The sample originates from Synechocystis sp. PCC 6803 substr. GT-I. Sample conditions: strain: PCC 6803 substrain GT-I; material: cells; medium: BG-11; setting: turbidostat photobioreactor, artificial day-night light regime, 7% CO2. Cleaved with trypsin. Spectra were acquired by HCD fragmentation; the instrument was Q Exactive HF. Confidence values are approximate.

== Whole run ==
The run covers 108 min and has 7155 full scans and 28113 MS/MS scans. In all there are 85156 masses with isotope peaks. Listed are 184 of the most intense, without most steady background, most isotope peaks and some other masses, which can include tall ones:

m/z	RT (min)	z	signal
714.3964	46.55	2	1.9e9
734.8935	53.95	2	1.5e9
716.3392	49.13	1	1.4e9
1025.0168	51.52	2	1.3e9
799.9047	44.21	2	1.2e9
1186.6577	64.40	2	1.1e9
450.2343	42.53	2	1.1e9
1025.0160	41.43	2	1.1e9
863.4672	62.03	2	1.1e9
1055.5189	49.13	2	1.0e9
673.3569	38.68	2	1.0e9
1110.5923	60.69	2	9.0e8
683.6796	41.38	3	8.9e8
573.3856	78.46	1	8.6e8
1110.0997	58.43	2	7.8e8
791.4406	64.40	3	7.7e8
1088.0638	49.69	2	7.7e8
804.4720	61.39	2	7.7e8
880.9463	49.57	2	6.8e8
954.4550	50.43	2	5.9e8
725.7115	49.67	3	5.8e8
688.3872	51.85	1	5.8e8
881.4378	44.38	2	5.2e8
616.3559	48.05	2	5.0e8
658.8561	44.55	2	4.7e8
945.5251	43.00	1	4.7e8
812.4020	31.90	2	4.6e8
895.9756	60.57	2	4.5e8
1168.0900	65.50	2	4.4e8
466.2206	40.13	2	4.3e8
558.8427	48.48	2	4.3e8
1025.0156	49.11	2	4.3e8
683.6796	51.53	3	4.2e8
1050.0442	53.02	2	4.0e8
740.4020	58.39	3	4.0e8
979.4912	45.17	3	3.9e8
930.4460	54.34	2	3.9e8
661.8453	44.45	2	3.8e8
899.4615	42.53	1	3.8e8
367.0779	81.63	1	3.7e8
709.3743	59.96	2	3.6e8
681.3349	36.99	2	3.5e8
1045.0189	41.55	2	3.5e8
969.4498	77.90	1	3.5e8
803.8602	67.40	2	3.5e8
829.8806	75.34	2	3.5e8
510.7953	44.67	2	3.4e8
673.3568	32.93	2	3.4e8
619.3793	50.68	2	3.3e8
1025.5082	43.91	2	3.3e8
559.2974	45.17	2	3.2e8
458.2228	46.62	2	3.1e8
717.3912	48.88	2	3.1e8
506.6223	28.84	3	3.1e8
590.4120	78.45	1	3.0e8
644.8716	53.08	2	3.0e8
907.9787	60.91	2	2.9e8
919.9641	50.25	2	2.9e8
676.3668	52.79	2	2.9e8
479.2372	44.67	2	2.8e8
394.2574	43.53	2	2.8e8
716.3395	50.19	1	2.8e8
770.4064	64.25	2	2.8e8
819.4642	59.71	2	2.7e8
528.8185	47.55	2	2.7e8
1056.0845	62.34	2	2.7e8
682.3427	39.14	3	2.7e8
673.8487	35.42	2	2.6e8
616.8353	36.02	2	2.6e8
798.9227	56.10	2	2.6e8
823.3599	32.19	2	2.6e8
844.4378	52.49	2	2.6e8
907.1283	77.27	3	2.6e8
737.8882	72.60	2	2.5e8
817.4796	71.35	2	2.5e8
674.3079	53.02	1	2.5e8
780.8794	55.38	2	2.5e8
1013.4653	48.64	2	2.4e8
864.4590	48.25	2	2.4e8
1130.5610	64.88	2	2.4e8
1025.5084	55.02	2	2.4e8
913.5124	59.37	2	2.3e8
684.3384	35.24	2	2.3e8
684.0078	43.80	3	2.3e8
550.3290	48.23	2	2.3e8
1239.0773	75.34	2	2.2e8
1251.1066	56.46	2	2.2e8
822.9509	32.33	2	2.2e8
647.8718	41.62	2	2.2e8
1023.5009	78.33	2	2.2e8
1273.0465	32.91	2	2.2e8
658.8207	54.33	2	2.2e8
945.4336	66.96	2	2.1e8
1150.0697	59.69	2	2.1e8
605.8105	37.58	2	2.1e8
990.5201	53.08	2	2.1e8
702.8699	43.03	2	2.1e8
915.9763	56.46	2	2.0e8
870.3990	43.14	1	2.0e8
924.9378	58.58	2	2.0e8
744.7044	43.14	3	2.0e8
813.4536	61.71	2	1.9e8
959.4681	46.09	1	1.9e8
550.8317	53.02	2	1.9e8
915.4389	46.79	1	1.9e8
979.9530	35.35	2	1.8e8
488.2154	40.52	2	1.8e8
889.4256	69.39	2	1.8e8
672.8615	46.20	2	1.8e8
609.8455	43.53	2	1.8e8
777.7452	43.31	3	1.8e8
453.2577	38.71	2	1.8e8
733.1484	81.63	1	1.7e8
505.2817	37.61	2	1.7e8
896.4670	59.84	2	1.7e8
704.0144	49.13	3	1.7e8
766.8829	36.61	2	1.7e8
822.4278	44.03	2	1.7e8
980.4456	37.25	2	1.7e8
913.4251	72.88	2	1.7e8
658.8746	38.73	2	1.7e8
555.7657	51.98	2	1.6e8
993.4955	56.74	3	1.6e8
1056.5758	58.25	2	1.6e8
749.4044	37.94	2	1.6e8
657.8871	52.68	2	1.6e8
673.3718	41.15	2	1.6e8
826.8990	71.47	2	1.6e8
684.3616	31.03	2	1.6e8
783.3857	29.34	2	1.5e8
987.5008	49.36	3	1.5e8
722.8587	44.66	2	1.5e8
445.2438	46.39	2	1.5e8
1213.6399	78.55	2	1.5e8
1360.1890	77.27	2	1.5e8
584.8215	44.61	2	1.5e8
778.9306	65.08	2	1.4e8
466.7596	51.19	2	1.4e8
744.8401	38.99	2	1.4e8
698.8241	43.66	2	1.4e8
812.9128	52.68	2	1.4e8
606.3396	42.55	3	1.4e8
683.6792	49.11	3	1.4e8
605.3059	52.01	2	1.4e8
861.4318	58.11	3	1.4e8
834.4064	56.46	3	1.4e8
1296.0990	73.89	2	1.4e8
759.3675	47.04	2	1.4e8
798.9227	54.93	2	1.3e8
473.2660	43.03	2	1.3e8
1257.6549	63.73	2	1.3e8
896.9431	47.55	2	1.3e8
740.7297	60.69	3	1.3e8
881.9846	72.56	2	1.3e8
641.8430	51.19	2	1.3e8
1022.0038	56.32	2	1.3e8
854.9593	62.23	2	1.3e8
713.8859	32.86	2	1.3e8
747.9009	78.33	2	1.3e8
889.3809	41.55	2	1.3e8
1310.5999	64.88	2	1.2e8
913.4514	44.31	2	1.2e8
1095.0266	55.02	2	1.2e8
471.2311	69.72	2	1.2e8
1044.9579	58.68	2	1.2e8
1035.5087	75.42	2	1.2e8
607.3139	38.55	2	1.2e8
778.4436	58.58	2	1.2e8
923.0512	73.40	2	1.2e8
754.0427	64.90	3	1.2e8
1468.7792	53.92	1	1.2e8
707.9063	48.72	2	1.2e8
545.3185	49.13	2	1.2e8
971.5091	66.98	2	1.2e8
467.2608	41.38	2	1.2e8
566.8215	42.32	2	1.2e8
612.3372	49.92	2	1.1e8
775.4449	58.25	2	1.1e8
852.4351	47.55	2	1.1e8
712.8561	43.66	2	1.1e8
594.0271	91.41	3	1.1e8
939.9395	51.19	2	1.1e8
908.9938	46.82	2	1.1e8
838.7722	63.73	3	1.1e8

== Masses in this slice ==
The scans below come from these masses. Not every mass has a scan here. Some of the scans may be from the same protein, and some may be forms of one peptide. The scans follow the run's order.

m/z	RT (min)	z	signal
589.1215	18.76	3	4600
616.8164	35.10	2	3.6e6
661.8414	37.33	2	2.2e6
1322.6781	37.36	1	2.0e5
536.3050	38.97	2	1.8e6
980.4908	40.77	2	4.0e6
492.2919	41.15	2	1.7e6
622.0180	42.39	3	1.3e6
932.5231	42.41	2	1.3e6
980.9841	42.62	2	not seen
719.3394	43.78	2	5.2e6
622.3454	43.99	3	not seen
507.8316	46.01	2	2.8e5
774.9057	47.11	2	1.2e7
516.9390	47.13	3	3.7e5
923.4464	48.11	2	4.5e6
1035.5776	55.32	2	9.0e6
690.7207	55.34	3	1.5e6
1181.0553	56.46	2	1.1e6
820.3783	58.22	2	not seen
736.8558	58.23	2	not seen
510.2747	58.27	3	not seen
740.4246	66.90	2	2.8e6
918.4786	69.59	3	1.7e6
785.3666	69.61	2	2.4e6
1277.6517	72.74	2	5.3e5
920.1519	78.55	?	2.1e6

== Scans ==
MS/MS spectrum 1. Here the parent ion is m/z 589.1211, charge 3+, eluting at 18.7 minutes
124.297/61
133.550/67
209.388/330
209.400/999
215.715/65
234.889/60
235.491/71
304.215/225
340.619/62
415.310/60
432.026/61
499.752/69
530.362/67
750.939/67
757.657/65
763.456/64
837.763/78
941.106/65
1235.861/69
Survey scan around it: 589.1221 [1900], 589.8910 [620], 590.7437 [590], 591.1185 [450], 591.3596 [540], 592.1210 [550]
Possible identities: no confident match

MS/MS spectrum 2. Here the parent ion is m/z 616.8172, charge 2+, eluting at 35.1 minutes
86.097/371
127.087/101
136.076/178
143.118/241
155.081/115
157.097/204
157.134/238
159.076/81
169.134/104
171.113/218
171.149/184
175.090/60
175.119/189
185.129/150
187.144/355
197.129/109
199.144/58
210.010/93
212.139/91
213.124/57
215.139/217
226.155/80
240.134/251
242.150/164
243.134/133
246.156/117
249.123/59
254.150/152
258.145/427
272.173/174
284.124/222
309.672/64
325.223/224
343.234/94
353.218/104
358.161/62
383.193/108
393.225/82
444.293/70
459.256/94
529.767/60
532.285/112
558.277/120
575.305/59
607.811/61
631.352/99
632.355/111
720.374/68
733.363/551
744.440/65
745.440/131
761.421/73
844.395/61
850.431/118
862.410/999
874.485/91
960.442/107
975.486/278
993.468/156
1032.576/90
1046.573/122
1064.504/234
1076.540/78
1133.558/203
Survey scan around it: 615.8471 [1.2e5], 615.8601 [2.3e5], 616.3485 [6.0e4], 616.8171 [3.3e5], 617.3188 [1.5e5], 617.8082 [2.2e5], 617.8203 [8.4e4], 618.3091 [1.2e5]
Possible identities:
1. VGTLEDPQFAR (99%)
Source protein: Carboxyl-terminal-processing protease (prc, P73458)
Annotation: 86.097 -> imm(L/I) | 157.097 -> b2 | 159.076 -> int. GT | 175.119 -> y1 | 187.144 -> int. TL-CO | 197.129 -> int. TL-H2O | 215.139 -> int. TL | 240.134 -> b3-H2O | 243.134 -> int. LE | 246.156 -> y2 | 258.145 -> b3 | 309.672 -> y5²⁺ | 353.218 -> b4-H2O | 358.161 -> int. LED | 393.225 -> y3 | 529.767 -> y9-H2O²⁺ | 558.277 -> y10-H2O²⁺ | 607.811 -> precursor-H2O²⁺ | 733.363 -> y6 | 844.395 -> y7-H2O | 862.410 -> y7 | 975.486 -> y8 | 1076.540 -> y9 | 1133.558 -> y10

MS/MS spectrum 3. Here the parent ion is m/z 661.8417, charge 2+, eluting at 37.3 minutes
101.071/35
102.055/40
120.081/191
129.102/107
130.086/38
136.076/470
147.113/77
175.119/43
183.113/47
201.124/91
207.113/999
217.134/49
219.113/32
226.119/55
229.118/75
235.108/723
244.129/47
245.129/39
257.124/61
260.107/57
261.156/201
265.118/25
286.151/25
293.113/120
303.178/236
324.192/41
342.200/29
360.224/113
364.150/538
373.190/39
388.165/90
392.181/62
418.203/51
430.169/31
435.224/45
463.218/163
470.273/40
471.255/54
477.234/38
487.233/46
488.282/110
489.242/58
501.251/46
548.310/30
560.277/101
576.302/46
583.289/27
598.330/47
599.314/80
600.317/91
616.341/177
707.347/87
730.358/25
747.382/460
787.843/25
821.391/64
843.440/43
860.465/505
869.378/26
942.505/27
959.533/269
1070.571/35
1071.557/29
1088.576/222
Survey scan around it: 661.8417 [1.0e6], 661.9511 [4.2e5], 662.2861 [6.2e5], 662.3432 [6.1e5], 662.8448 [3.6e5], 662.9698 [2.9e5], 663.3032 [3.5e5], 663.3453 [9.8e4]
Possible identities:
1. AYEVLMQQVNK (99%)
Source protein: Carboxyl-terminal-processing protease (prc, P73458)
Annotation: 101.071 -> imm(Q) | 102.055 -> imm(E) | 129.102 -> y1-H2O | 130.086 -> y1-NH3 | 136.076 -> imm(Y) | 147.113 -> y1 | 201.124 -> int. EV-CO | 207.113 -> a2 | 229.118 -> int. EV | 235.108 -> b2 | 244.129 -> y2-NH3 | 257.124 -> int. QQ | 260.107 -> int. MQ | 261.156 -> y2 | 265.118 -> int. YE-CO | 293.113 -> int. YE | 324.192 -> int. EVL-H2O | 342.200 -> int. EVL | 360.224 -> y3 | 364.150 -> b3 | 373.190 -> int. LMQ | 388.165 -> int. MQQ | 392.181 -> int. YEV | 435.224 -> a4 | 463.218 -> b4 | 470.273 -> y4-H2O | 471.255 -> y4-NH3 | 487.233 -> int. MQQV | 488.282 -> y4 | 501.251 -> int. LMQQ | 548.310 -> a5 | 576.302 -> b5 | 599.314 -> y5-NH3 | 616.341 -> y5 | 707.347 -> b6 | 730.358 -> y6-NH3 | 747.382 -> y6 | 843.440 -> y7-NH3 | 860.465 -> y7 | 942.505 -> y8-NH3 | 959.533 -> y8 | 1070.571 -> y9-H2O | 1071.557 -> y9-NH3 | 1088.576 -> y9

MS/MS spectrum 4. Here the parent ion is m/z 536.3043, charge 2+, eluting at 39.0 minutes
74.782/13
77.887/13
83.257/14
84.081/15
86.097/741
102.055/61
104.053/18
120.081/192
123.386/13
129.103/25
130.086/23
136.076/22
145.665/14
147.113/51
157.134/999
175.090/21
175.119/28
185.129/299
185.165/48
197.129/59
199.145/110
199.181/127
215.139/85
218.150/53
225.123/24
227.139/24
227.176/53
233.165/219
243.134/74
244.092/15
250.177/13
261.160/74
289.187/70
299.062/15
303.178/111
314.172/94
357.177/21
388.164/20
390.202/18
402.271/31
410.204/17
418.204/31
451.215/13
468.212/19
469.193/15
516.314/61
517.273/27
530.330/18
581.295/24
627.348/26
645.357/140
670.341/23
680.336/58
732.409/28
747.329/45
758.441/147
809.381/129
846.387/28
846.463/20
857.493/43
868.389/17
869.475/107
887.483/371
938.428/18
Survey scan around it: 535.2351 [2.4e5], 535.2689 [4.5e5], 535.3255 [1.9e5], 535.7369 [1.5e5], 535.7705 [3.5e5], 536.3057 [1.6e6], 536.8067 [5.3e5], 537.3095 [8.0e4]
Possible identities:
1. AIELENLAAK (99%)
Source protein: DNA topoisomerase 1 (topA, P73810)
Annotation: 84.081 -> imm(K-NH3) | 86.097 -> imm(L/I) | 102.055 -> imm(E) | 129.103 -> y1-H2O | 130.086 -> y1-NH3 | 147.113 -> y1 | 157.134 -> a2 | 185.129 -> b2 | 215.139 -> int. IE-CO | 218.150 -> y2 | 225.123 -> int. IE-H2O | 243.134 -> int. IE | 244.092 -> int. EN | 289.187 -> y3 | 314.172 -> b3 | 357.177 -> int. LEN | 402.271 -> y4 | 516.314 -> y5 | 627.348 -> y6-H2O | 645.357 -> y6 | 670.341 -> b6 | 758.441 -> y7 | 869.475 -> y8-H2O | 887.483 -> y8
Likely co-fragmented peptide: FLEYVDAGR [z=2] - 175.119 -> y1 | 261.160 -> b2 | 303.178 -> y3 | 390.202 -> b3 | 418.204 -> y4 | 517.273 -> y5 | 680.336 -> y6 | 809.381 -> y7

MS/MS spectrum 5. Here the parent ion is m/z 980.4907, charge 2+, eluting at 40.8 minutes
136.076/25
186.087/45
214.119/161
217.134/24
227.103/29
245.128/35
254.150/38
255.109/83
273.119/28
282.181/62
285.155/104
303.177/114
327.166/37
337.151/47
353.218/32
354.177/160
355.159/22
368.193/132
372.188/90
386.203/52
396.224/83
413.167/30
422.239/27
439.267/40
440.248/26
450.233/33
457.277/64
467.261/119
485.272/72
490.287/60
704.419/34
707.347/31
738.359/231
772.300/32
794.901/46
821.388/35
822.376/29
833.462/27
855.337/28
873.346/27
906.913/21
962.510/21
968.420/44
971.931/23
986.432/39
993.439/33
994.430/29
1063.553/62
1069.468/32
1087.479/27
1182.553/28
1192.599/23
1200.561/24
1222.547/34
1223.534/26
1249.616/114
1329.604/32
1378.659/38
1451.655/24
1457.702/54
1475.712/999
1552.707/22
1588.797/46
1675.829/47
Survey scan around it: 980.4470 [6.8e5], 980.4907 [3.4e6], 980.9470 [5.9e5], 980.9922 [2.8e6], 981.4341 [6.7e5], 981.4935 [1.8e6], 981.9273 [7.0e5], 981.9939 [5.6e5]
Possible identities:
1. VNASLPEGETEETITLEK (99%)
Source protein: DNA topoisomerase 1 (topA, P73810)
Annotation: 186.087 -> int. NA | 214.119 -> b2 | 227.103 -> int. PE | 255.109 -> int. NAS-H2O | 273.119 -> int. NAS | 285.155 -> b3 | 354.177 -> b4-H2O | 355.159 -> b4-NH3 | 372.188 -> b4 | 386.203 -> int. NASL | 413.167 -> int. PEGE | 457.277 -> a5 | 467.261 -> b5-H2O | 485.272 -> b5 | 490.287 -> y4 | 704.419 -> y6 | 738.359 -> y13²⁺ | 794.901 -> y14²⁺ | 833.462 -> y7 | 962.510 -> y8 | 1063.553 -> y9 | 1192.599 -> y10 | 1249.616 -> y11 | 1378.659 -> y12 | 1457.702 -> y13-H2O | 1475.712 -> y13 | 1588.797 -> y14 | 1675.829 -> y15

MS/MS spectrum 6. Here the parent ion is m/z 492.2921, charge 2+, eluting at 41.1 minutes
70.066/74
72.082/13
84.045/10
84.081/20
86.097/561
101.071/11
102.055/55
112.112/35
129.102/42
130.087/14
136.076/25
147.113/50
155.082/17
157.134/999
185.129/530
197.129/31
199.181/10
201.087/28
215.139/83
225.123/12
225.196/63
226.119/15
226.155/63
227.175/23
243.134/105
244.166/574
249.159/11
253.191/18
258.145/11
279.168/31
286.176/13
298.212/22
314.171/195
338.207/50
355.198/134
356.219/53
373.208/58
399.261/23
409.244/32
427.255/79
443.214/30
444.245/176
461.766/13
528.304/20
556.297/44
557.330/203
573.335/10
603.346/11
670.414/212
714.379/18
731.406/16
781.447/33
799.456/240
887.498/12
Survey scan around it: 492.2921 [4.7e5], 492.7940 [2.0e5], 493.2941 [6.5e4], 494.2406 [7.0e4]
Possible identities:
1. ALELLAEPK (99%)
Source protein: DNA topoisomerase 1 (topA, P73810)
Annotation: 70.066 -> imm(P) | 84.045 -> imm(E-H2O) | 84.081 -> imm(K-NH3) | 86.097 -> imm(L/I) | 102.055 -> imm(E) | 129.102 -> y1-H2O | 130.087 -> y1-NH3 | 147.113 -> y1 | 157.134 -> a2 | 185.129 -> b2 | 199.181 -> int. LL-CO | 201.087 -> int. AE | 215.139 -> int. LE-CO | 225.123 -> int. LE-H2O | 226.155 -> y2-H2O | 227.175 -> int. LL | 243.134 -> int. LE | 244.166 -> y2 | 279.168 -> y5²⁺ | 286.176 -> a3 | 298.212 -> int. LLA | 314.171 -> b3 | 338.207 -> int. LEL-H2O | 355.198 -> y3-H2O | 356.219 -> int. LEL | 373.208 -> y3 | 399.261 -> a4 | 409.244 -> b4-H2O | 427.255 -> b4 | 444.245 -> y4 | 557.330 -> y5 | 670.414 -> y6 | 781.447 -> y7-H2O | 799.456 -> y7

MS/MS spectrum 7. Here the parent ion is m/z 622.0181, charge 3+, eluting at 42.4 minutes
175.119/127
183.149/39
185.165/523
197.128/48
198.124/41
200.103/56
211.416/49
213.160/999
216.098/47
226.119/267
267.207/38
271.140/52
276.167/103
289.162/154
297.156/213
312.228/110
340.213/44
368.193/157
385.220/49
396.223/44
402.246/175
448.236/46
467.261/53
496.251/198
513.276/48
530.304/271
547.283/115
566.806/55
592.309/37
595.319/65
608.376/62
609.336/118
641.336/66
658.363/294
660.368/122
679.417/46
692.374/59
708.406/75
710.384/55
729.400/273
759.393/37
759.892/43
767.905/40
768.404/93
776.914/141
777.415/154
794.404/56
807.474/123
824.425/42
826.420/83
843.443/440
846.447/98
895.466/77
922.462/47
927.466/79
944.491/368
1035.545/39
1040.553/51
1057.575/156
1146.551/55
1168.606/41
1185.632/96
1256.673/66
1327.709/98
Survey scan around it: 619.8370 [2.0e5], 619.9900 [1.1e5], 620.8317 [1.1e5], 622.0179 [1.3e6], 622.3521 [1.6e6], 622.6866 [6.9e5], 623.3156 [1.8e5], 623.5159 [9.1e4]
Possible identities:
1. VLVPQAAQLTNAQQLNR (99%)
Source protein: Iron-sulfur cluster assembly SufBD family protein slr0076 (slr0076, Q55792)
Annotation: 175.119 -> y1 | 185.165 -> a2 | 197.128 -> int. VP | 198.124 -> int. PQ-CO | 200.103 -> int. QA | 213.160 -> b2 | 216.098 -> int. TN | 226.119 -> int. PQ | 271.140 -> int. QAA | 289.162 -> y2 | 297.156 -> int. PQA | 312.228 -> b3 | 368.193 -> int. PQAA | 385.220 -> y3-NH3 | 396.223 -> int. VPQA | 402.246 -> y3 | 496.251 -> int. PQAAQ | 513.276 -> y4-NH3 | 530.304 -> y4 | 608.376 -> b6 | 609.336 -> int. PQAAQL | 641.336 -> y5-NH3 | 658.363 -> y5 | 679.417 -> b7 | 729.400 -> y6 | 767.905 -> y14-H2O²⁺ | 768.404 -> y14-NH3²⁺ | 776.914 -> y14²⁺ | 777.415 -> y14²⁺ isotope | 807.474 -> b8 | 826.420 -> y7-NH3 | 843.443 -> y7 | 927.466 -> y8-NH3 | 944.491 -> y8 | 1040.553 -> y9-NH3 | 1057.575 -> y9 | 1168.606 -> y10-NH3 | 1185.632 -> y10 | 1256.673 -> y11 | 1327.709 -> y12

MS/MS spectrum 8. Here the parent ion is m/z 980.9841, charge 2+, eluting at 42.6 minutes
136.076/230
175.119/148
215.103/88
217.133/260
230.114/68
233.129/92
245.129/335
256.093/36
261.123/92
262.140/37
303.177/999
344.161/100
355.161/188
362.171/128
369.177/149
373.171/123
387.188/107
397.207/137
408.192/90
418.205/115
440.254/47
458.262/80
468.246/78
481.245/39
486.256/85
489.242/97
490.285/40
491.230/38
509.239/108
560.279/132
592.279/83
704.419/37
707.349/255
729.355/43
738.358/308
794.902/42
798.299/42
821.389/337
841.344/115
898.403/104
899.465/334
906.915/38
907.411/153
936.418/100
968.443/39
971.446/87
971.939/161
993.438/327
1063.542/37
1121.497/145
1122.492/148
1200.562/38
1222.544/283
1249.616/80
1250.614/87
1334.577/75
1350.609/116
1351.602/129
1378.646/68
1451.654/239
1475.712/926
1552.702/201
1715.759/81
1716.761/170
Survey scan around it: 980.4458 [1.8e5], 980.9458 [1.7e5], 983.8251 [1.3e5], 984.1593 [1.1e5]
Compared with scan 5, the neutral mass is about 0.99 Da heavier. Recurring here: scan 5's y4, y6, y9, y11, y12, y13, y13²⁺ and y14²⁺. Moved by the same mass: that scan's b2 to 215.103, b4 to 373.171, b5 to 486.256.
Possible identities:
1. VN[Deamidated]ASLPEGETEETITLEK (90%)
Source protein: DNA topoisomerase 1 (topA, P73810)
Annotation: 215.103 -> b2 | 355.161 -> b4-H2O | 373.171 -> b4 | 387.188 -> int. N[Deamidated]ASL | 397.207 -> int. LPEG | 458.262 -> a5 | 468.246 -> b5-H2O | 486.256 -> b5 | 490.285 -> y4 | 704.419 -> y6 | 729.355 -> y13-H2O²⁺ | 738.358 -> y13²⁺ | 794.902 -> y14²⁺ | 1063.542 -> y9 | 1249.616 -> y11 | 1250.614 -> y11 isotope | 1378.646 -> y12 | 1475.712 -> y13

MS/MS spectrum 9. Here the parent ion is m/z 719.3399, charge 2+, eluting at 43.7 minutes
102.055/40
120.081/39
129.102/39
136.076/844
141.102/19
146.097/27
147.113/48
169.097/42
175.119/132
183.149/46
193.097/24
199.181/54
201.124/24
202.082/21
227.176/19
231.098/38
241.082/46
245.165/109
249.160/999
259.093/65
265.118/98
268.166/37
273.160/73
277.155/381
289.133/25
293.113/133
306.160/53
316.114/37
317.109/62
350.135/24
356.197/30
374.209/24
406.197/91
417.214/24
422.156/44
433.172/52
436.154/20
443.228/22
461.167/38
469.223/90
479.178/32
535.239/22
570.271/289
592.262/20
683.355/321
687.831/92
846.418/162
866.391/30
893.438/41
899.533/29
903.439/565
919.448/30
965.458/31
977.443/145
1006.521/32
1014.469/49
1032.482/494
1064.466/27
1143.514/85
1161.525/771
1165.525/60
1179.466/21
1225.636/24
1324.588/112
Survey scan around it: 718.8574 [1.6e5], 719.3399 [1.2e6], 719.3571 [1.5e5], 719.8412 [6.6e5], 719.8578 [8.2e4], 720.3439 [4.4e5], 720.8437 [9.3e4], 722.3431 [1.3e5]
Possible identities:
1. LYEEGYITYMR (99%)
Source protein: DNA topoisomerase 1 (topA, P73810)
Annotation: 102.055 -> imm(E) | 136.076 -> imm(Y) | 175.119 -> y1 | 231.098 -> int. EE-CO | 241.082 -> int. EE-H2O | 249.160 -> a2 | 259.093 -> int. EE | 265.118 -> int. TY | 277.155 -> b2 | 289.133 -> y2-NH3 | 293.113 -> int. YE | 306.160 -> y2 | 316.114 -> int. EEG | 350.135 -> int. EGY | 406.197 -> b3 | 422.156 -> int. YEE | 469.223 -> y3 | 479.178 -> int. YEEG | 535.239 -> b4 | 570.271 -> y4 | 592.262 -> b5 | 683.355 -> y5 | 846.418 -> y6 | 903.439 -> y7 | 1014.469 -> y8-H2O | 1032.482 -> y8 | 1143.514 -> y9-H2O | 1161.525 -> y9 | 1324.588 -> y10

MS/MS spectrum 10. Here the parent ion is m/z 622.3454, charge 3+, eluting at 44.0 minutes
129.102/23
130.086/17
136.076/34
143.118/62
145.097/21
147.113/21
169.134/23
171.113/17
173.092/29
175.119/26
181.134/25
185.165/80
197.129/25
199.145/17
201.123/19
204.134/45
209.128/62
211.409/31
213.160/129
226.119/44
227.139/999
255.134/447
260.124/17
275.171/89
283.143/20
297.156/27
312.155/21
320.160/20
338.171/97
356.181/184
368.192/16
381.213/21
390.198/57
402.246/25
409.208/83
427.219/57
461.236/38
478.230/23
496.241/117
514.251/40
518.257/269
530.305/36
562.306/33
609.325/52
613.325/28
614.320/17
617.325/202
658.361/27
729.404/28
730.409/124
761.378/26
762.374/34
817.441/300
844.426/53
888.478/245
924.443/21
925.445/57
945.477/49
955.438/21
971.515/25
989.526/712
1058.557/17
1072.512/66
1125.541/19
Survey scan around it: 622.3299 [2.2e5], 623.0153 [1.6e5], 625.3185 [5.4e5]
Relative to scan 7, this peptide measures about 0.98 Da heavier. Recurring here: scan 7's b2, y1, y3, y4, y5 and y6. Shifted by that mass: that scan's y7 to 844.426, y8 to 945.477, y9 to 1058.557.
Possible identities:
1. VLVPQAAQLTN[Deamidated]AQQLNR (90%)
Source protein: Iron-sulfur cluster assembly SufBD family protein slr0076 (slr0076, Q55792)
Annotation: 175.119 -> y1 | 185.165 -> a2 | 213.160 -> b2 | 402.246 -> y3 | 530.305 -> y4 | 658.361 -> y5 | 729.404 -> y6 | 844.426 -> y7 | 945.477 -> y8 | 1058.557 -> y9

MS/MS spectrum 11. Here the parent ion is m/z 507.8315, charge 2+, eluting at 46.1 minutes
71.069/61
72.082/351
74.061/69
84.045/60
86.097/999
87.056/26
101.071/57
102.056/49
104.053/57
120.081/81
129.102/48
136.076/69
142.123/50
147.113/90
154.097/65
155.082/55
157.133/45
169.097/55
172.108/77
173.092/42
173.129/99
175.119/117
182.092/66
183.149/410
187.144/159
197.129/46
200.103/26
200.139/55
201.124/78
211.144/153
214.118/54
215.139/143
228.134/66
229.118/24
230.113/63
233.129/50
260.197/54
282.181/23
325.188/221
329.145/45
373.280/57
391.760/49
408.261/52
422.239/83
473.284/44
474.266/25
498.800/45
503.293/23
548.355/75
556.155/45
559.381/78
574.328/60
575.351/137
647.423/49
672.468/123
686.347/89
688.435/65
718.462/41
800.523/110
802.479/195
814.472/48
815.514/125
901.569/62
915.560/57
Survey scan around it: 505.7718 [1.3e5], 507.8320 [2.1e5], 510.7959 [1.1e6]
Possible identities:
1. ITQLSVLLK (99%)
Source protein: DNA topoisomerase 1 (topA, P73810)
Annotation: 72.082 -> imm(V) | 74.061 -> imm(T) | 84.045 -> imm(Q-NH3) | 86.097 -> imm(L/I) | 101.071 -> imm(Q) | 129.102 -> y1-H2O | 147.113 -> y1 | 173.129 -> int. LS-CO | 187.144 -> a2 | 197.129 -> b2-H2O | 201.124 -> int. LS | 215.139 -> b2 | 230.113 -> int. TQ | 260.197 -> y2 | 325.188 -> b3-H2O | 373.280 -> y3 | 391.760 -> y7-H2O²⁺ | 559.381 -> y5 | 672.468 -> y6 | 800.523 -> y7 | 901.569 -> y8

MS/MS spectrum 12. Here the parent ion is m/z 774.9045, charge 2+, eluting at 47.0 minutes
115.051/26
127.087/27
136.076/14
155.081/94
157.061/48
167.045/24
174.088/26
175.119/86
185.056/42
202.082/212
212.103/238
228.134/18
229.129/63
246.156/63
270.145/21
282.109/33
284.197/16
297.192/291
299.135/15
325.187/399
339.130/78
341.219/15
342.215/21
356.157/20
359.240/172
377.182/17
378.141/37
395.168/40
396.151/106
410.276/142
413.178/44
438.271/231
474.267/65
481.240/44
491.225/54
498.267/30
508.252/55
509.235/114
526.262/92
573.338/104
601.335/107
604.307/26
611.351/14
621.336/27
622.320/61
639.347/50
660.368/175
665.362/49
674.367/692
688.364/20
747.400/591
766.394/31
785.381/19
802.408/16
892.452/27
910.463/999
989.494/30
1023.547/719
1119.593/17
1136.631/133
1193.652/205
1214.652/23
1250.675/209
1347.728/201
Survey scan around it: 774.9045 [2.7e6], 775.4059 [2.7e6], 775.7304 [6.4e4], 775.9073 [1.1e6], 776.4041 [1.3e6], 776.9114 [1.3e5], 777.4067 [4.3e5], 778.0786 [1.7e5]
Possible identities:
1. SNPGGLLYSSVDIAR (99%)
Source protein: Carboxyl-terminal-processing protease (prc, P73458)
Annotation: 115.051 -> int. GG | 127.087 -> int. PG-CO | 136.076 -> imm(Y) | 155.081 -> int. PG | 174.088 -> a2 | 175.119 -> y1 | 185.056 -> b2-NH3 | 202.082 -> b2 | 212.103 -> int. NP | 228.134 -> int. GGL | 229.129 -> y2-NH3 | 246.156 -> y2 | 282.109 -> b3-NH3 | 284.197 -> int. GLL | 299.135 -> b3 | 325.187 -> int. PGGL | 339.130 -> b4-NH3 | 341.219 -> int. GGLL | 342.215 -> y3-NH3 | 356.157 -> b4 | 359.240 -> y3 | 395.168 -> b5-H2O | 396.151 -> b5-NH3 | 413.178 -> b5 | 438.271 -> int. PGGLL | 474.267 -> y4 | 498.267 -> a6 | 508.252 -> b6-H2O | 509.235 -> b6-NH3 | 526.262 -> b6 | 573.338 -> y5 | 601.335 -> int. PGGLLY | 611.351 -> a7 | 621.336 -> b7-H2O | 622.320 -> b7-NH3 | 639.347 -> b7 | 660.368 -> y6 | 665.362 -> y13-H2O²⁺ | 674.367 -> y13²⁺ | 747.400 -> y7 | 766.394 -> precursor-NH3²⁺ | 785.381 -> b8-NH3 | 802.408 -> b8 | 892.452 -> y8-H2O | 910.463 -> y8 | 1023.547 -> y9 | 1136.631 -> y10 | 1193.652 -> y11 | 1250.675 -> y12 | 1347.728 -> y13

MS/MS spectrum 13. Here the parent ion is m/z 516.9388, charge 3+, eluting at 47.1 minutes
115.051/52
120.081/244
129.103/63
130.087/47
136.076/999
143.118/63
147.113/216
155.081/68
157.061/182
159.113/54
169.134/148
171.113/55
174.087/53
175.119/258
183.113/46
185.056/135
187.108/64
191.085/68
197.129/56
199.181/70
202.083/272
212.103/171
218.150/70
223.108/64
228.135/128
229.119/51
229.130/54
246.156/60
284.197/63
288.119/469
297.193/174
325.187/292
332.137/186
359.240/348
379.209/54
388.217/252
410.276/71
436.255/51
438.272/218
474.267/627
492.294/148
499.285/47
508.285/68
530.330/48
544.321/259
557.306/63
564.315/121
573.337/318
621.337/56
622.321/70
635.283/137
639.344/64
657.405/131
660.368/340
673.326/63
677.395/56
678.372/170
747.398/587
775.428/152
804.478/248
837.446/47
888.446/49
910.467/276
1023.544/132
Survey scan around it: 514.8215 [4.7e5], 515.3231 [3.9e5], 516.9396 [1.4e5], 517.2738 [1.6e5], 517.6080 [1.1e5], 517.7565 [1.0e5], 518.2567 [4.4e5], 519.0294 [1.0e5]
Same neutral mass as scan 12, at another charge and at about the same time. Recurring here: scan 12's y2, y3, y4, y5, y6, y7, y8 and y9.
Possible identities:
1. SNPGGLLYSSVDIAR (99%)
Source protein: Carboxyl-terminal-processing protease (prc, P73458)
Annotation: 115.051 -> int. GG | 136.076 -> imm(Y) | 143.118 -> int. GL-CO | 155.081 -> int. PG | 159.113 -> int. SV-CO | 171.113 -> int. GL | 174.087 -> a2 | 175.119 -> y1 | 185.056 -> b2-NH3 | 187.108 -> int. SV | 202.083 -> b2 | 212.103 -> int. NP | 228.135 -> int. GGL | 229.119 -> int. DI | 229.130 -> y2-NH3 | 246.156 -> y2 | 284.197 -> int. GLL | 325.187 -> int. PGGL | 359.240 -> y3 | 438.272 -> int. PGGLL | 474.267 -> y4 | 573.337 -> y5 | 621.337 -> b7-H2O | 622.321 -> b7-NH3 | 639.344 -> b7 | 660.368 -> y6 | 747.398 -> y7 | 910.467 -> y8 | 1023.544 -> y9

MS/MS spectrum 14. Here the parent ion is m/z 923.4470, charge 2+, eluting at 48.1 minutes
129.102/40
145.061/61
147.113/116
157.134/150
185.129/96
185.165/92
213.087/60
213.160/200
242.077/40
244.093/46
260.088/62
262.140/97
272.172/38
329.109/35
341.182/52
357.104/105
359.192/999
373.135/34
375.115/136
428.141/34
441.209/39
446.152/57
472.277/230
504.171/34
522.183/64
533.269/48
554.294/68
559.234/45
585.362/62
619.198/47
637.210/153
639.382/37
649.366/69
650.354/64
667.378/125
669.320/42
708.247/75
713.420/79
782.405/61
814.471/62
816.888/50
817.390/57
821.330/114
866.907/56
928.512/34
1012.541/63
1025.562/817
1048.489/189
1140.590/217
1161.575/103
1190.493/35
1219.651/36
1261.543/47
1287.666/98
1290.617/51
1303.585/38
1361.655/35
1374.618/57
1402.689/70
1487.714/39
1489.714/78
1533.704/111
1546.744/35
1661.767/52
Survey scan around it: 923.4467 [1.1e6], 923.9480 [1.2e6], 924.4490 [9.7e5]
Possible identities:
1. LAN[Deamidated]GSDFDPNTGALLPDK (99%)
Source protein: DNA topoisomerase 1 (topA, P73810)
Annotation: 129.102 -> y1-H2O | 145.061 -> int. GS | 147.113 -> y1 | 157.134 -> a2 | 185.129 -> b2 | 213.087 -> int. DP | 242.077 -> int. N[Deamidated]GS-H2O | 244.093 -> int. AN[Deamidated]G | 260.088 -> int. N[Deamidated]GS | 262.140 -> y2 | 341.182 -> y3-H2O | 359.192 -> y3 | 375.115 -> int. N[Deamidated]GSD | 441.209 -> int. PNTGA | 472.277 -> y4 | 554.294 -> int. PNTGAL | 559.234 -> b6 | 585.362 -> y5 | 713.420 -> y7 | 814.471 -> y8 | 821.330 -> b8 | 866.907 -> y17²⁺ | 928.512 -> y9 | 1025.562 -> y10 | 1140.590 -> y11 | 1190.493 -> b12 | 1261.543 -> b13 | 1287.666 -> y12 | 1374.618 -> b14 | 1402.689 -> y13 | 1487.714 -> b15 | 1489.714 -> y14 | 1546.744 -> y15 | 1661.767 -> y16

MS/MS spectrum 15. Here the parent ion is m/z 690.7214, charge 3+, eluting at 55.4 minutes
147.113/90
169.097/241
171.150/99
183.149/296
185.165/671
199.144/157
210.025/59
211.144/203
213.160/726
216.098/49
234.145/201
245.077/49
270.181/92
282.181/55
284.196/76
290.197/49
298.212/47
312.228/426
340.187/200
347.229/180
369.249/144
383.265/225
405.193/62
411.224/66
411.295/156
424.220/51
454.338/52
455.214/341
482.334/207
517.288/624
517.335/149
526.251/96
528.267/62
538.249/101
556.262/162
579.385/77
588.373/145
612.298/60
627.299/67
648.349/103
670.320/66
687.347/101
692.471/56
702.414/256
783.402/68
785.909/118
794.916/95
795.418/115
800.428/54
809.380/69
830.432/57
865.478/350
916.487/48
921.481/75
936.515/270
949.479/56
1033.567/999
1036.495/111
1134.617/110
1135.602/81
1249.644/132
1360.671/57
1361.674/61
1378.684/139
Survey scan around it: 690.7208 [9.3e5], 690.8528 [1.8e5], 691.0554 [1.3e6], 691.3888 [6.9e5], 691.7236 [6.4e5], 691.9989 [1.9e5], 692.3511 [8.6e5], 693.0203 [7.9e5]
Possible identities:
1. IVVVAPIEDTPAYNAGILSK (99%)
Source protein: Carboxyl-terminal-processing protease (prc, P73458)
Annotation: 147.113 -> y1 | 169.097 -> int. AP | 171.150 -> int. VV-CO | 183.149 -> int. PI-CO | 185.165 -> a2 | 199.144 -> int. VV | 211.144 -> int. PI | 213.160 -> b2 | 234.145 -> y2 | 245.077 -> int. ED | 270.181 -> int. VVA | 282.181 -> int. API | 284.196 -> int. GIL | 298.212 -> int. VVV | 312.228 -> b3 | 340.187 -> int. PIE | 347.229 -> y3 | 369.249 -> int. VVVA | 411.224 -> int. APIE | 411.295 -> b4 | 454.338 -> a5 | 455.214 -> int. PIED | 482.334 -> b5 | 517.288 -> y10²⁺ | 517.335 -> y5 | 556.262 -> int. PIEDT | 579.385 -> b6 | 588.373 -> y6 | 692.471 -> b7 | 702.414 -> y7 | 785.909 -> y15-H2O²⁺ | 794.916 -> y15²⁺ | 795.418 -> y15²⁺ isotope | 830.432 -> y16²⁺ | 865.478 -> y8 | 936.515 -> y9 | 1033.567 -> y10 | 1134.617 -> y11 | 1249.644 -> y12 | 1360.671 -> y13-H2O | 1361.674 -> y13-H2O isotope | 1378.684 -> y13

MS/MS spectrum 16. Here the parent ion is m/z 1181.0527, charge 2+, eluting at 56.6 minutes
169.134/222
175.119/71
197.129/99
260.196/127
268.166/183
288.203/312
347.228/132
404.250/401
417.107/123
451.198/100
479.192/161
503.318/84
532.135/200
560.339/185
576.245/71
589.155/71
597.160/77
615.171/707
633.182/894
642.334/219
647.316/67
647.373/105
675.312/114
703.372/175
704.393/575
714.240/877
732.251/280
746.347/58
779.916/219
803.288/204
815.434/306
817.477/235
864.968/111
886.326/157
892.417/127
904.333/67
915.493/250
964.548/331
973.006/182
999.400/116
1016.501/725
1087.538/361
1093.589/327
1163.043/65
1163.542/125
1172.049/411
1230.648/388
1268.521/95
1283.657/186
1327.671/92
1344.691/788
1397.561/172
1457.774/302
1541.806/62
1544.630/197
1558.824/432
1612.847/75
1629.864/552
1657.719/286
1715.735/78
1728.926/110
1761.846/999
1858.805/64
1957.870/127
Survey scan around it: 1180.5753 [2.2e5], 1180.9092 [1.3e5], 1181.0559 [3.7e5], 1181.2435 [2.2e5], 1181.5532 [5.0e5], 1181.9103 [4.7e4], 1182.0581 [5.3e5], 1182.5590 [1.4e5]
Possible identities:
1. C[Pyro-carbamidomethyl]SADDTVATINHEFLGSGVGSIK (70%)
2. another sequence or form (30%)
Source protein: histidine kinase (slr0484, Q55177), if the peptide is right
Annotation: 260.196 -> y2 | 347.228 -> y3 | 404.250 -> y4 | 417.107 -> b4 | 503.318 -> y5 | 532.135 -> b5 | 560.339 -> y6 | 615.171 -> b6-H2O | 633.182 -> b6 | 647.373 -> y7 | 704.393 -> y8 | 714.240 -> b7-H2O | 732.251 -> b7 | 779.916 -> y15²⁺ | 803.288 -> b8 | 815.434 -> y16²⁺ | 817.477 -> y9 | 864.968 -> y17²⁺ | 886.326 -> b9-H2O | 904.333 -> b9 | 915.493 -> y18²⁺ | 964.548 -> y10 | 973.006 -> y19²⁺ | 999.400 -> b10-H2O | 1093.589 -> y11 | 1172.049 -> precursor-H2O²⁺ | 1230.648 -> y12 | 1268.521 -> b12 | 1327.671 -> y13-NH3 | 1344.691 -> y13 | 1397.561 -> b13 | 1457.774 -> y14 | 1541.806 -> y15-NH3 | 1544.630 -> b14 | 1558.824 -> y15 | 1612.847 -> y16-NH3 | 1629.864 -> y16 | 1657.719 -> b15 | 1728.926 -> y17 | 1858.805 -> b18 | 1957.870 -> b19

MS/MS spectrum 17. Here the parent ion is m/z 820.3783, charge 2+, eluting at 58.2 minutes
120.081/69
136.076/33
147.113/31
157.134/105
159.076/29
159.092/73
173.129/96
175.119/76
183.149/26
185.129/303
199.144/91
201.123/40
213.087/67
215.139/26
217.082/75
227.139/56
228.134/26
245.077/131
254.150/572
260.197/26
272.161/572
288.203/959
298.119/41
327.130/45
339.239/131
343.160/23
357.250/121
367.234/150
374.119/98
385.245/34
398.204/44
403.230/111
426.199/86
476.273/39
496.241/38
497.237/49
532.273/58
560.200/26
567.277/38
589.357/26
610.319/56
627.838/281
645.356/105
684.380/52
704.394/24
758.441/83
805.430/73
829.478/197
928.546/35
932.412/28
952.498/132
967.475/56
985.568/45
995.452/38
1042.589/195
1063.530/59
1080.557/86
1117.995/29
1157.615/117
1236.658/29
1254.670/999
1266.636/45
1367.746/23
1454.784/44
Possible identities:
1. DEEWQFTDLSELK (90%)
Source protein: Iron-sulfur cluster assembly SufBD family protein slr0076 (slr0076, Q55792)
Annotation: 120.081 -> imm(F) | 147.113 -> y1 | 159.092 -> imm(W) | 217.082 -> a2 | 245.077 -> b2 | 260.197 -> y2 | 374.119 -> b3 | 476.273 -> y4 | 532.273 -> y9-NH3²⁺ | 560.200 -> b4 | 589.357 -> y5 | 805.430 -> y7 | 952.498 -> y8 | 1063.530 -> y9-NH3 | 1080.557 -> y9 | 1266.636 -> y10

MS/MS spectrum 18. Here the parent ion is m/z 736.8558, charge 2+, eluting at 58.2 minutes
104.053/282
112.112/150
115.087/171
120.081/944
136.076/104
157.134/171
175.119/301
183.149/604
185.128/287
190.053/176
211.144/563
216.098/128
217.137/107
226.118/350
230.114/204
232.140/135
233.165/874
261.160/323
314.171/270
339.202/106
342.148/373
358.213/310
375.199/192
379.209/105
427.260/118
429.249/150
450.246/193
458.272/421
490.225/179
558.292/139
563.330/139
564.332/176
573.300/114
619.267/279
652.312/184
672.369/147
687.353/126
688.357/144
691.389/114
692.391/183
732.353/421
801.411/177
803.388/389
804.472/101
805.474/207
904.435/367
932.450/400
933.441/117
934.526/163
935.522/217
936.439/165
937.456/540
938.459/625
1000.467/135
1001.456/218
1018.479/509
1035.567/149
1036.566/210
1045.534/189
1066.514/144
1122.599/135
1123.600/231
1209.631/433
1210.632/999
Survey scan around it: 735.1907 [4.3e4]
Possible identities:
1. [Gln->pyro-Glu]-QVMLNTALEDAER (99%)
Source protein: histidine kinase (slr0484, Q55177)
Annotation: 104.053 -> imm(M) | 175.119 -> y1 | 314.171 -> int. ALE | 342.148 -> b3 | 375.199 -> y3 | 490.225 -> y4 | 619.267 -> y5 | 652.312 -> b6-H2O | 732.353 -> y6 | 803.388 -> y7 | 904.435 -> y8 | 1000.467 -> y9-H2O | 1001.456 -> y9-NH3 | 1018.479 -> y9

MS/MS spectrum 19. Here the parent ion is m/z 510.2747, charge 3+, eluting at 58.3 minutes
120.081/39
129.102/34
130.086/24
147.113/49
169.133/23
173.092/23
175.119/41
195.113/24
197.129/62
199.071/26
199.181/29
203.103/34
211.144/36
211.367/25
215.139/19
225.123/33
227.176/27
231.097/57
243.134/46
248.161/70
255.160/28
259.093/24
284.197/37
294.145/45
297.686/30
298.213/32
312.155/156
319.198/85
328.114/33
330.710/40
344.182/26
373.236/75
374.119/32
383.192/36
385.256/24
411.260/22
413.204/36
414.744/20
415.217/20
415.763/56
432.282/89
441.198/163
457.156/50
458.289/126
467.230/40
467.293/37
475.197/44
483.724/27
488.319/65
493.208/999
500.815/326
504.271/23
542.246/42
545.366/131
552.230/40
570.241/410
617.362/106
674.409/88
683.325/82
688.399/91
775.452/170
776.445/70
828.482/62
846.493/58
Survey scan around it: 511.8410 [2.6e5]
Possible identities:
1. [Delta:H(2)C(2)]-LGDEELATEILATK (90%)
Source protein: Large ribosomal subunit protein uL29 (rpmC, P73312)
Annotation: 129.102 -> y1-H2O | 130.086 -> y1-NH3 | 147.113 -> y1 | 169.133 -> a2 | 197.129 -> b2 | 248.161 -> y2 | 294.145 -> b3-H2O | 298.213 -> int. ILA | 312.155 -> b3 | 319.198 -> y3 | 344.182 -> int. TEI | 374.119 -> int. DEE | 413.204 -> a4 | 414.744 -> y8-H2O²⁺ | 415.217 -> int. ELAT | 432.282 -> y4 | 441.198 -> b4 | 504.271 -> precursor-H2O³⁺ | 542.246 -> a5 | 545.366 -> y5 | 552.230 -> b5-H2O | 570.241 -> b5 | 674.409 -> y6 | 683.325 -> b6 | 775.452 -> y7 | 828.482 -> y8-H2O | 846.493 -> y8

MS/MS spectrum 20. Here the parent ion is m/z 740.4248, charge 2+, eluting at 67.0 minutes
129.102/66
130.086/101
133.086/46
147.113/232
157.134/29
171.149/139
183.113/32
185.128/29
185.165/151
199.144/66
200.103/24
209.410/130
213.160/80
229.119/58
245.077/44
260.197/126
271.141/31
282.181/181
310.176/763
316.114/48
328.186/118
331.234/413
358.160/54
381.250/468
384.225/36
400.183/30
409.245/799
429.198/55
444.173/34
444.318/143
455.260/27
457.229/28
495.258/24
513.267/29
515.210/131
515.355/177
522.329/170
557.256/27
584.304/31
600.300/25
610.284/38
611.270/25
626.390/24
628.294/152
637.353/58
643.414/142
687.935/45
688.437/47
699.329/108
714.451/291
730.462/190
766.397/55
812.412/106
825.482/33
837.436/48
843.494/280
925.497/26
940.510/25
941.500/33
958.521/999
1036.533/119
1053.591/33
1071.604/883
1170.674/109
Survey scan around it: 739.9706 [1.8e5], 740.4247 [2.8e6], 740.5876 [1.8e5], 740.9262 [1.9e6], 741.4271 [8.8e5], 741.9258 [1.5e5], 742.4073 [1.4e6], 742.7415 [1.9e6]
Possible identities:
1. [Gln->pyro-Glu]-QVVVLDEAQAIALK (99%)
Source protein: DNA topoisomerase 1 (topA, P73810)
Annotation: 129.102 -> y1-H2O | 130.086 -> y1-NH3 | 147.113 -> y1 | 157.134 -> int. AI-CO | 171.149 -> int. VV-CO | 183.113 -> a2 | 185.128 -> int. AI | 185.165 -> int. VL-CO | 199.144 -> int. VV | 200.103 -> int. AQ | 213.160 -> int. VL | 229.119 -> int. LD | 245.077 -> int. DE | 260.197 -> y2 | 271.141 -> int. AQA | 282.181 -> a3 | 310.176 -> b3 | 316.114 -> int. DEA | 328.186 -> int. VLD | 331.234 -> y3 | 358.160 -> int. LDE | 381.250 -> a4 | 384.225 -> int. AQAI | 400.183 -> int. EAQA | 409.245 -> b4 | 429.198 -> int. LDEA | 444.173 -> int. DEAQ | 444.318 -> y4 | 457.229 -> int. VLDE | 515.355 -> y5 | 522.329 -> b5 | 626.390 -> y6-NH3 | 637.353 -> b6 | 643.414 -> y6 | 714.451 -> y7 | 766.397 -> b7 | 825.482 -> y8-H2O | 837.436 -> b8 | 843.494 -> y8 | 940.510 -> y9-H2O | 941.500 -> y9-NH3 | 958.521 -> y9 | 1036.533 -> b10 | 1053.591 -> y10-H2O | 1071.604 -> y10 | 1170.674 -> y11

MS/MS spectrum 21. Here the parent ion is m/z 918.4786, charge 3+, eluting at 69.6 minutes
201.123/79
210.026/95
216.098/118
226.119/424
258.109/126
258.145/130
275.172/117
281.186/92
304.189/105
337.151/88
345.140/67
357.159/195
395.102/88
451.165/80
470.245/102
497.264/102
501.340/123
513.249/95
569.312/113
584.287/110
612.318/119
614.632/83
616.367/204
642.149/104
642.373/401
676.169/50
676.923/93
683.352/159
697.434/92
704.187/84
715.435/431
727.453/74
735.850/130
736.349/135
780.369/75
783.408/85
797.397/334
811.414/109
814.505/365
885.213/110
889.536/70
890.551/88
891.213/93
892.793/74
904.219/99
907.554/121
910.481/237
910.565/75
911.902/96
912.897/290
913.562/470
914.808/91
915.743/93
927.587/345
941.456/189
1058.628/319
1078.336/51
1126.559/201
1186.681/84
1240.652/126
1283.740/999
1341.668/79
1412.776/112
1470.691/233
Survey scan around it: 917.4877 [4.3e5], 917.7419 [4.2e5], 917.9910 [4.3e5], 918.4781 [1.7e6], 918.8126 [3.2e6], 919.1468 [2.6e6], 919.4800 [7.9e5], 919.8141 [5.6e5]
Possible identities:
1. VPAC[Carbamidomethyl]ALANLTDSQEPQMLVVDLLQK (99%)
Source protein: Helicase of the snf2/rad54 family (sll1366, P74552)
Annotation: 216.098 -> int. SQ | 226.119 -> int. PQ | 258.109 -> int. QE | 258.145 -> y2-NH3 | 275.172 -> y2 | 345.140 -> int. SQE | 357.159 -> int. PQM | 470.245 -> int. PQML | 501.340 -> y4 | 513.249 -> int. PAC[Carbamidomethyl]AL | 569.312 -> int. PQMLV | 584.287 -> int. PAC[Carbamidomethyl]ALA | 612.318 -> b6 | 616.367 -> y5 | 642.373 -> y11²⁺ | 683.352 -> b7 | 715.435 -> y6 | 780.369 -> b8-NH3 | 797.397 -> b8 | 814.505 -> y7 | 910.481 -> b9 | 910.565 -> y8-NH3 | 927.587 -> y8 | 1058.628 -> y9 | 1126.559 -> b11 | 1186.681 -> y10 | 1283.740 -> y11 | 1412.776 -> y12 | 1470.691 -> b14

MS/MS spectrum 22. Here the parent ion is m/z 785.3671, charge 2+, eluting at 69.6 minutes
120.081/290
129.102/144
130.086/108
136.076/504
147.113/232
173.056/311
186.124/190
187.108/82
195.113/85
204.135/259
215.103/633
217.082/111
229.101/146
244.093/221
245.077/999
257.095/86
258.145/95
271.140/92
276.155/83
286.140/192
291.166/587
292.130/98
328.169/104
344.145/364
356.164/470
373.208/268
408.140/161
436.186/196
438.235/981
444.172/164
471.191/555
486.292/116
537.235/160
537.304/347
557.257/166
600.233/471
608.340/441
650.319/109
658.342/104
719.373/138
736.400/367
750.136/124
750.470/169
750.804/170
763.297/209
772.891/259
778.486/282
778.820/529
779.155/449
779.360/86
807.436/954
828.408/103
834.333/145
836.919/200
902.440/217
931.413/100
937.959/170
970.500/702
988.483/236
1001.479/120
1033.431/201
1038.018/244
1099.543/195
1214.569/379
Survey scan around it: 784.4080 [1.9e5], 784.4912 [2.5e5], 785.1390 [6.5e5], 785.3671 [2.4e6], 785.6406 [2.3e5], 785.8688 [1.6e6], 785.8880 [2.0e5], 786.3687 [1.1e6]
Possible identities:
1. C[Pyro-carbamidomethyl]IVDEYAQAVFSGK (75%)
2. another sequence or form (25%)
Source protein: Iron-sulfur cluster assembly SufBD family protein slr0076 (slr0076, Q55792), if the peptide is right
Annotation: 120.081 -> imm(F) | 129.102 -> y1-H2O | 130.086 -> y1-NH3 | 136.076 -> imm(Y) | 147.113 -> y1 | 186.124 -> y2-H2O | 187.108 -> y2-NH3 | 204.135 -> y2 | 215.103 -> int. VD | 217.082 -> int. DE-CO | 229.101 -> a2 | 245.077 -> int. DE | 257.095 -> b2 | 271.140 -> int. AQA | 291.166 -> y3 | 292.130 -> int. FSG | 328.169 -> a3 | 344.145 -> int. VDE | 356.164 -> b3 | 408.140 -> int. DEY | 438.235 -> y4 | 471.191 -> b4 | 537.304 -> y5 | 600.233 -> b5 | 608.340 -> y6 | 719.373 -> y7-NH3 | 736.400 -> y7 | 763.297 -> b6 | 807.436 -> y8 | 834.333 -> b7 | 970.500 -> y9 | 1033.431 -> b9 | 1099.543 -> y10 | 1214.569 -> y11

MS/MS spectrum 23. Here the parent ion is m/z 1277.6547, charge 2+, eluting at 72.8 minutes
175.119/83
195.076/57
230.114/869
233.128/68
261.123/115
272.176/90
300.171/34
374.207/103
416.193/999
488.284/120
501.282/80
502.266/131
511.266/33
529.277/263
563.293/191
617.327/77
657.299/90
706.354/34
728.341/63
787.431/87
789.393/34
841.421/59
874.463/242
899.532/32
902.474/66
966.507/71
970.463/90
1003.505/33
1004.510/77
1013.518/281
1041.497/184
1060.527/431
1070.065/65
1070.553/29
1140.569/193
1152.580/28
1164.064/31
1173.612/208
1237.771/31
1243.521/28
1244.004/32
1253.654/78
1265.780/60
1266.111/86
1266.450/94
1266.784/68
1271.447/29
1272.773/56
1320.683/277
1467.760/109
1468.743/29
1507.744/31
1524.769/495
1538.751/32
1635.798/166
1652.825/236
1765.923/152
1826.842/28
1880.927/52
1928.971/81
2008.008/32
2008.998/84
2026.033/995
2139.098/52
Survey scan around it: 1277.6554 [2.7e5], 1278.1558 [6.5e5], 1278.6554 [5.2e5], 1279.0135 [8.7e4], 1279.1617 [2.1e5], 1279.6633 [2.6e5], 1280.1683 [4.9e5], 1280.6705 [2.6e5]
Possible identities:
1. TQWLPYLQGFFLGESGLENQVK (99%)
Source protein: DNA topoisomerase 1 (topA, P73810)
Annotation: 230.114 -> b2 | 233.128 -> int. PY-CO | 261.123 -> int. PY | 272.176 -> int. WL-CO | 300.171 -> int. WL | 374.207 -> int. LPY | 416.193 -> b3 | 488.284 -> y4 | 501.282 -> a4 | 502.266 -> int. PYLQ | 511.266 -> b4-H2O | 529.277 -> b4 | 617.327 -> y5 | 706.354 -> int. PYLQGF | 787.431 -> y7 | 789.393 -> b6 | 874.463 -> y8 | 902.474 -> b7 | 1003.505 -> y9 | 1004.510 -> y18-H2O²⁺ | 1013.518 -> y18²⁺ | 1060.527 -> y10 | 1070.065 -> y19²⁺ | 1173.612 -> y11 | 1320.683 -> y12 | 1467.760 -> y13 | 1507.744 -> y14-NH3 | 1524.769 -> y14 | 1635.798 -> y15-NH3 | 1652.825 -> y15 | 1765.923 -> y16 | 1928.971 -> y17 | 2008.008 -> y18-H2O | 2008.998 -> y18-NH3 | 2026.033 -> y18 | 2139.098 -> y19

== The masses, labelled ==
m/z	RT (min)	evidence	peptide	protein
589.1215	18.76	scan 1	no label	-
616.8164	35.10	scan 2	VGTLEDPQFAR	prc
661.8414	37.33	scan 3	AYEVLMQQVNK	prc
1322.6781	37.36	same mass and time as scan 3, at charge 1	AYEVLMQQVNK	prc
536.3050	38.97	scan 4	AIELENLAAK	topA
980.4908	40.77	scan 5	VNASLPEGETEETITLEK	topA
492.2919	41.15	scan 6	ALELLAEPK	topA
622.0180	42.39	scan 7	VLVPQAAQLTNAQQLNR	slr0076
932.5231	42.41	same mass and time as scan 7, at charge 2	VLVPQAAQLTNAQQLNR	slr0076
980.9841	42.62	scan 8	VN[Deamidated]ASLPEGETEETITLEK	topA
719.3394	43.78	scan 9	LYEEGYITYMR	topA
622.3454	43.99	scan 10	VLVPQAAQLTN[Deamidated]AQQLNR	slr0076
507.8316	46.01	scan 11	ITQLSVLLK	topA
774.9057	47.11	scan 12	SNPGGLLYSSVDIAR	prc
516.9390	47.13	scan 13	SNPGGLLYSSVDIAR	prc
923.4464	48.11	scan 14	LAN[Deamidated]GSDFDPNTGALLPDK	topA
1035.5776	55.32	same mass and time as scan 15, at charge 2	IVVVAPIEDTPAYNAGILSK	prc
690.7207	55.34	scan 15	IVVVAPIEDTPAYNAGILSK	prc
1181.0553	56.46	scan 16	C[Pyro-carbamidomethyl]SADDTVATINHEFLGSGVGSIK (uncertain)	histidine kinase (Q55177), if the peptide is right
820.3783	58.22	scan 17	DEEWQFTDLSELK	slr0076
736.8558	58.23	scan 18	[Gln->pyro-Glu]-QVMLNTALEDAER	histidine kinase (Q55177)
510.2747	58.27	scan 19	[Delta:H(2)C(2)]-LGDEELATEILATK	rpmC
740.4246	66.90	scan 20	[Gln->pyro-Glu]-QVVVLDEAQAIALK	topA
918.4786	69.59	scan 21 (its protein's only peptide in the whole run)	VPAC[Carbamidomethyl]ALANLTDSQEPQMLVVDLLQK	Helicase of the snf2/rad54 family (P74552) (rests on one peptide)
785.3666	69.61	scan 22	C[Pyro-carbamidomethyl]IVDEYAQAVFSGK (uncertain)	slr0076, if the peptide is right
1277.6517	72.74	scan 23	TQWLPYLQGFFLGESGLENQVK	topA
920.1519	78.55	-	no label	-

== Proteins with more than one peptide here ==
- Scans 2, 3, 12, 13 and 15: 4 peptides of Carboxyl-terminal-processing protease (prc, P73458). These scans cover residues 134-153, 258-272 and 398-419 of its 423 residues.
- Scans 4, 5, 6, 8, 9, 11, 14, 20 and 23: 8 peptides of DNA topoisomerase 1 (topA, P73810). These scans cover residues 228-259, 312-322, 410-418, 566-587, 600-609, 771-779 and 817-834 of its 898 residues.
- Scans 7, 10 and 17: 2 peptides of Iron-sulfur cluster assembly SufBD family protein slr0076 (slr0076, Q55792). These scans cover residues 61-73 and 351-367 of its 453 residues. Scan 22 may belong here too.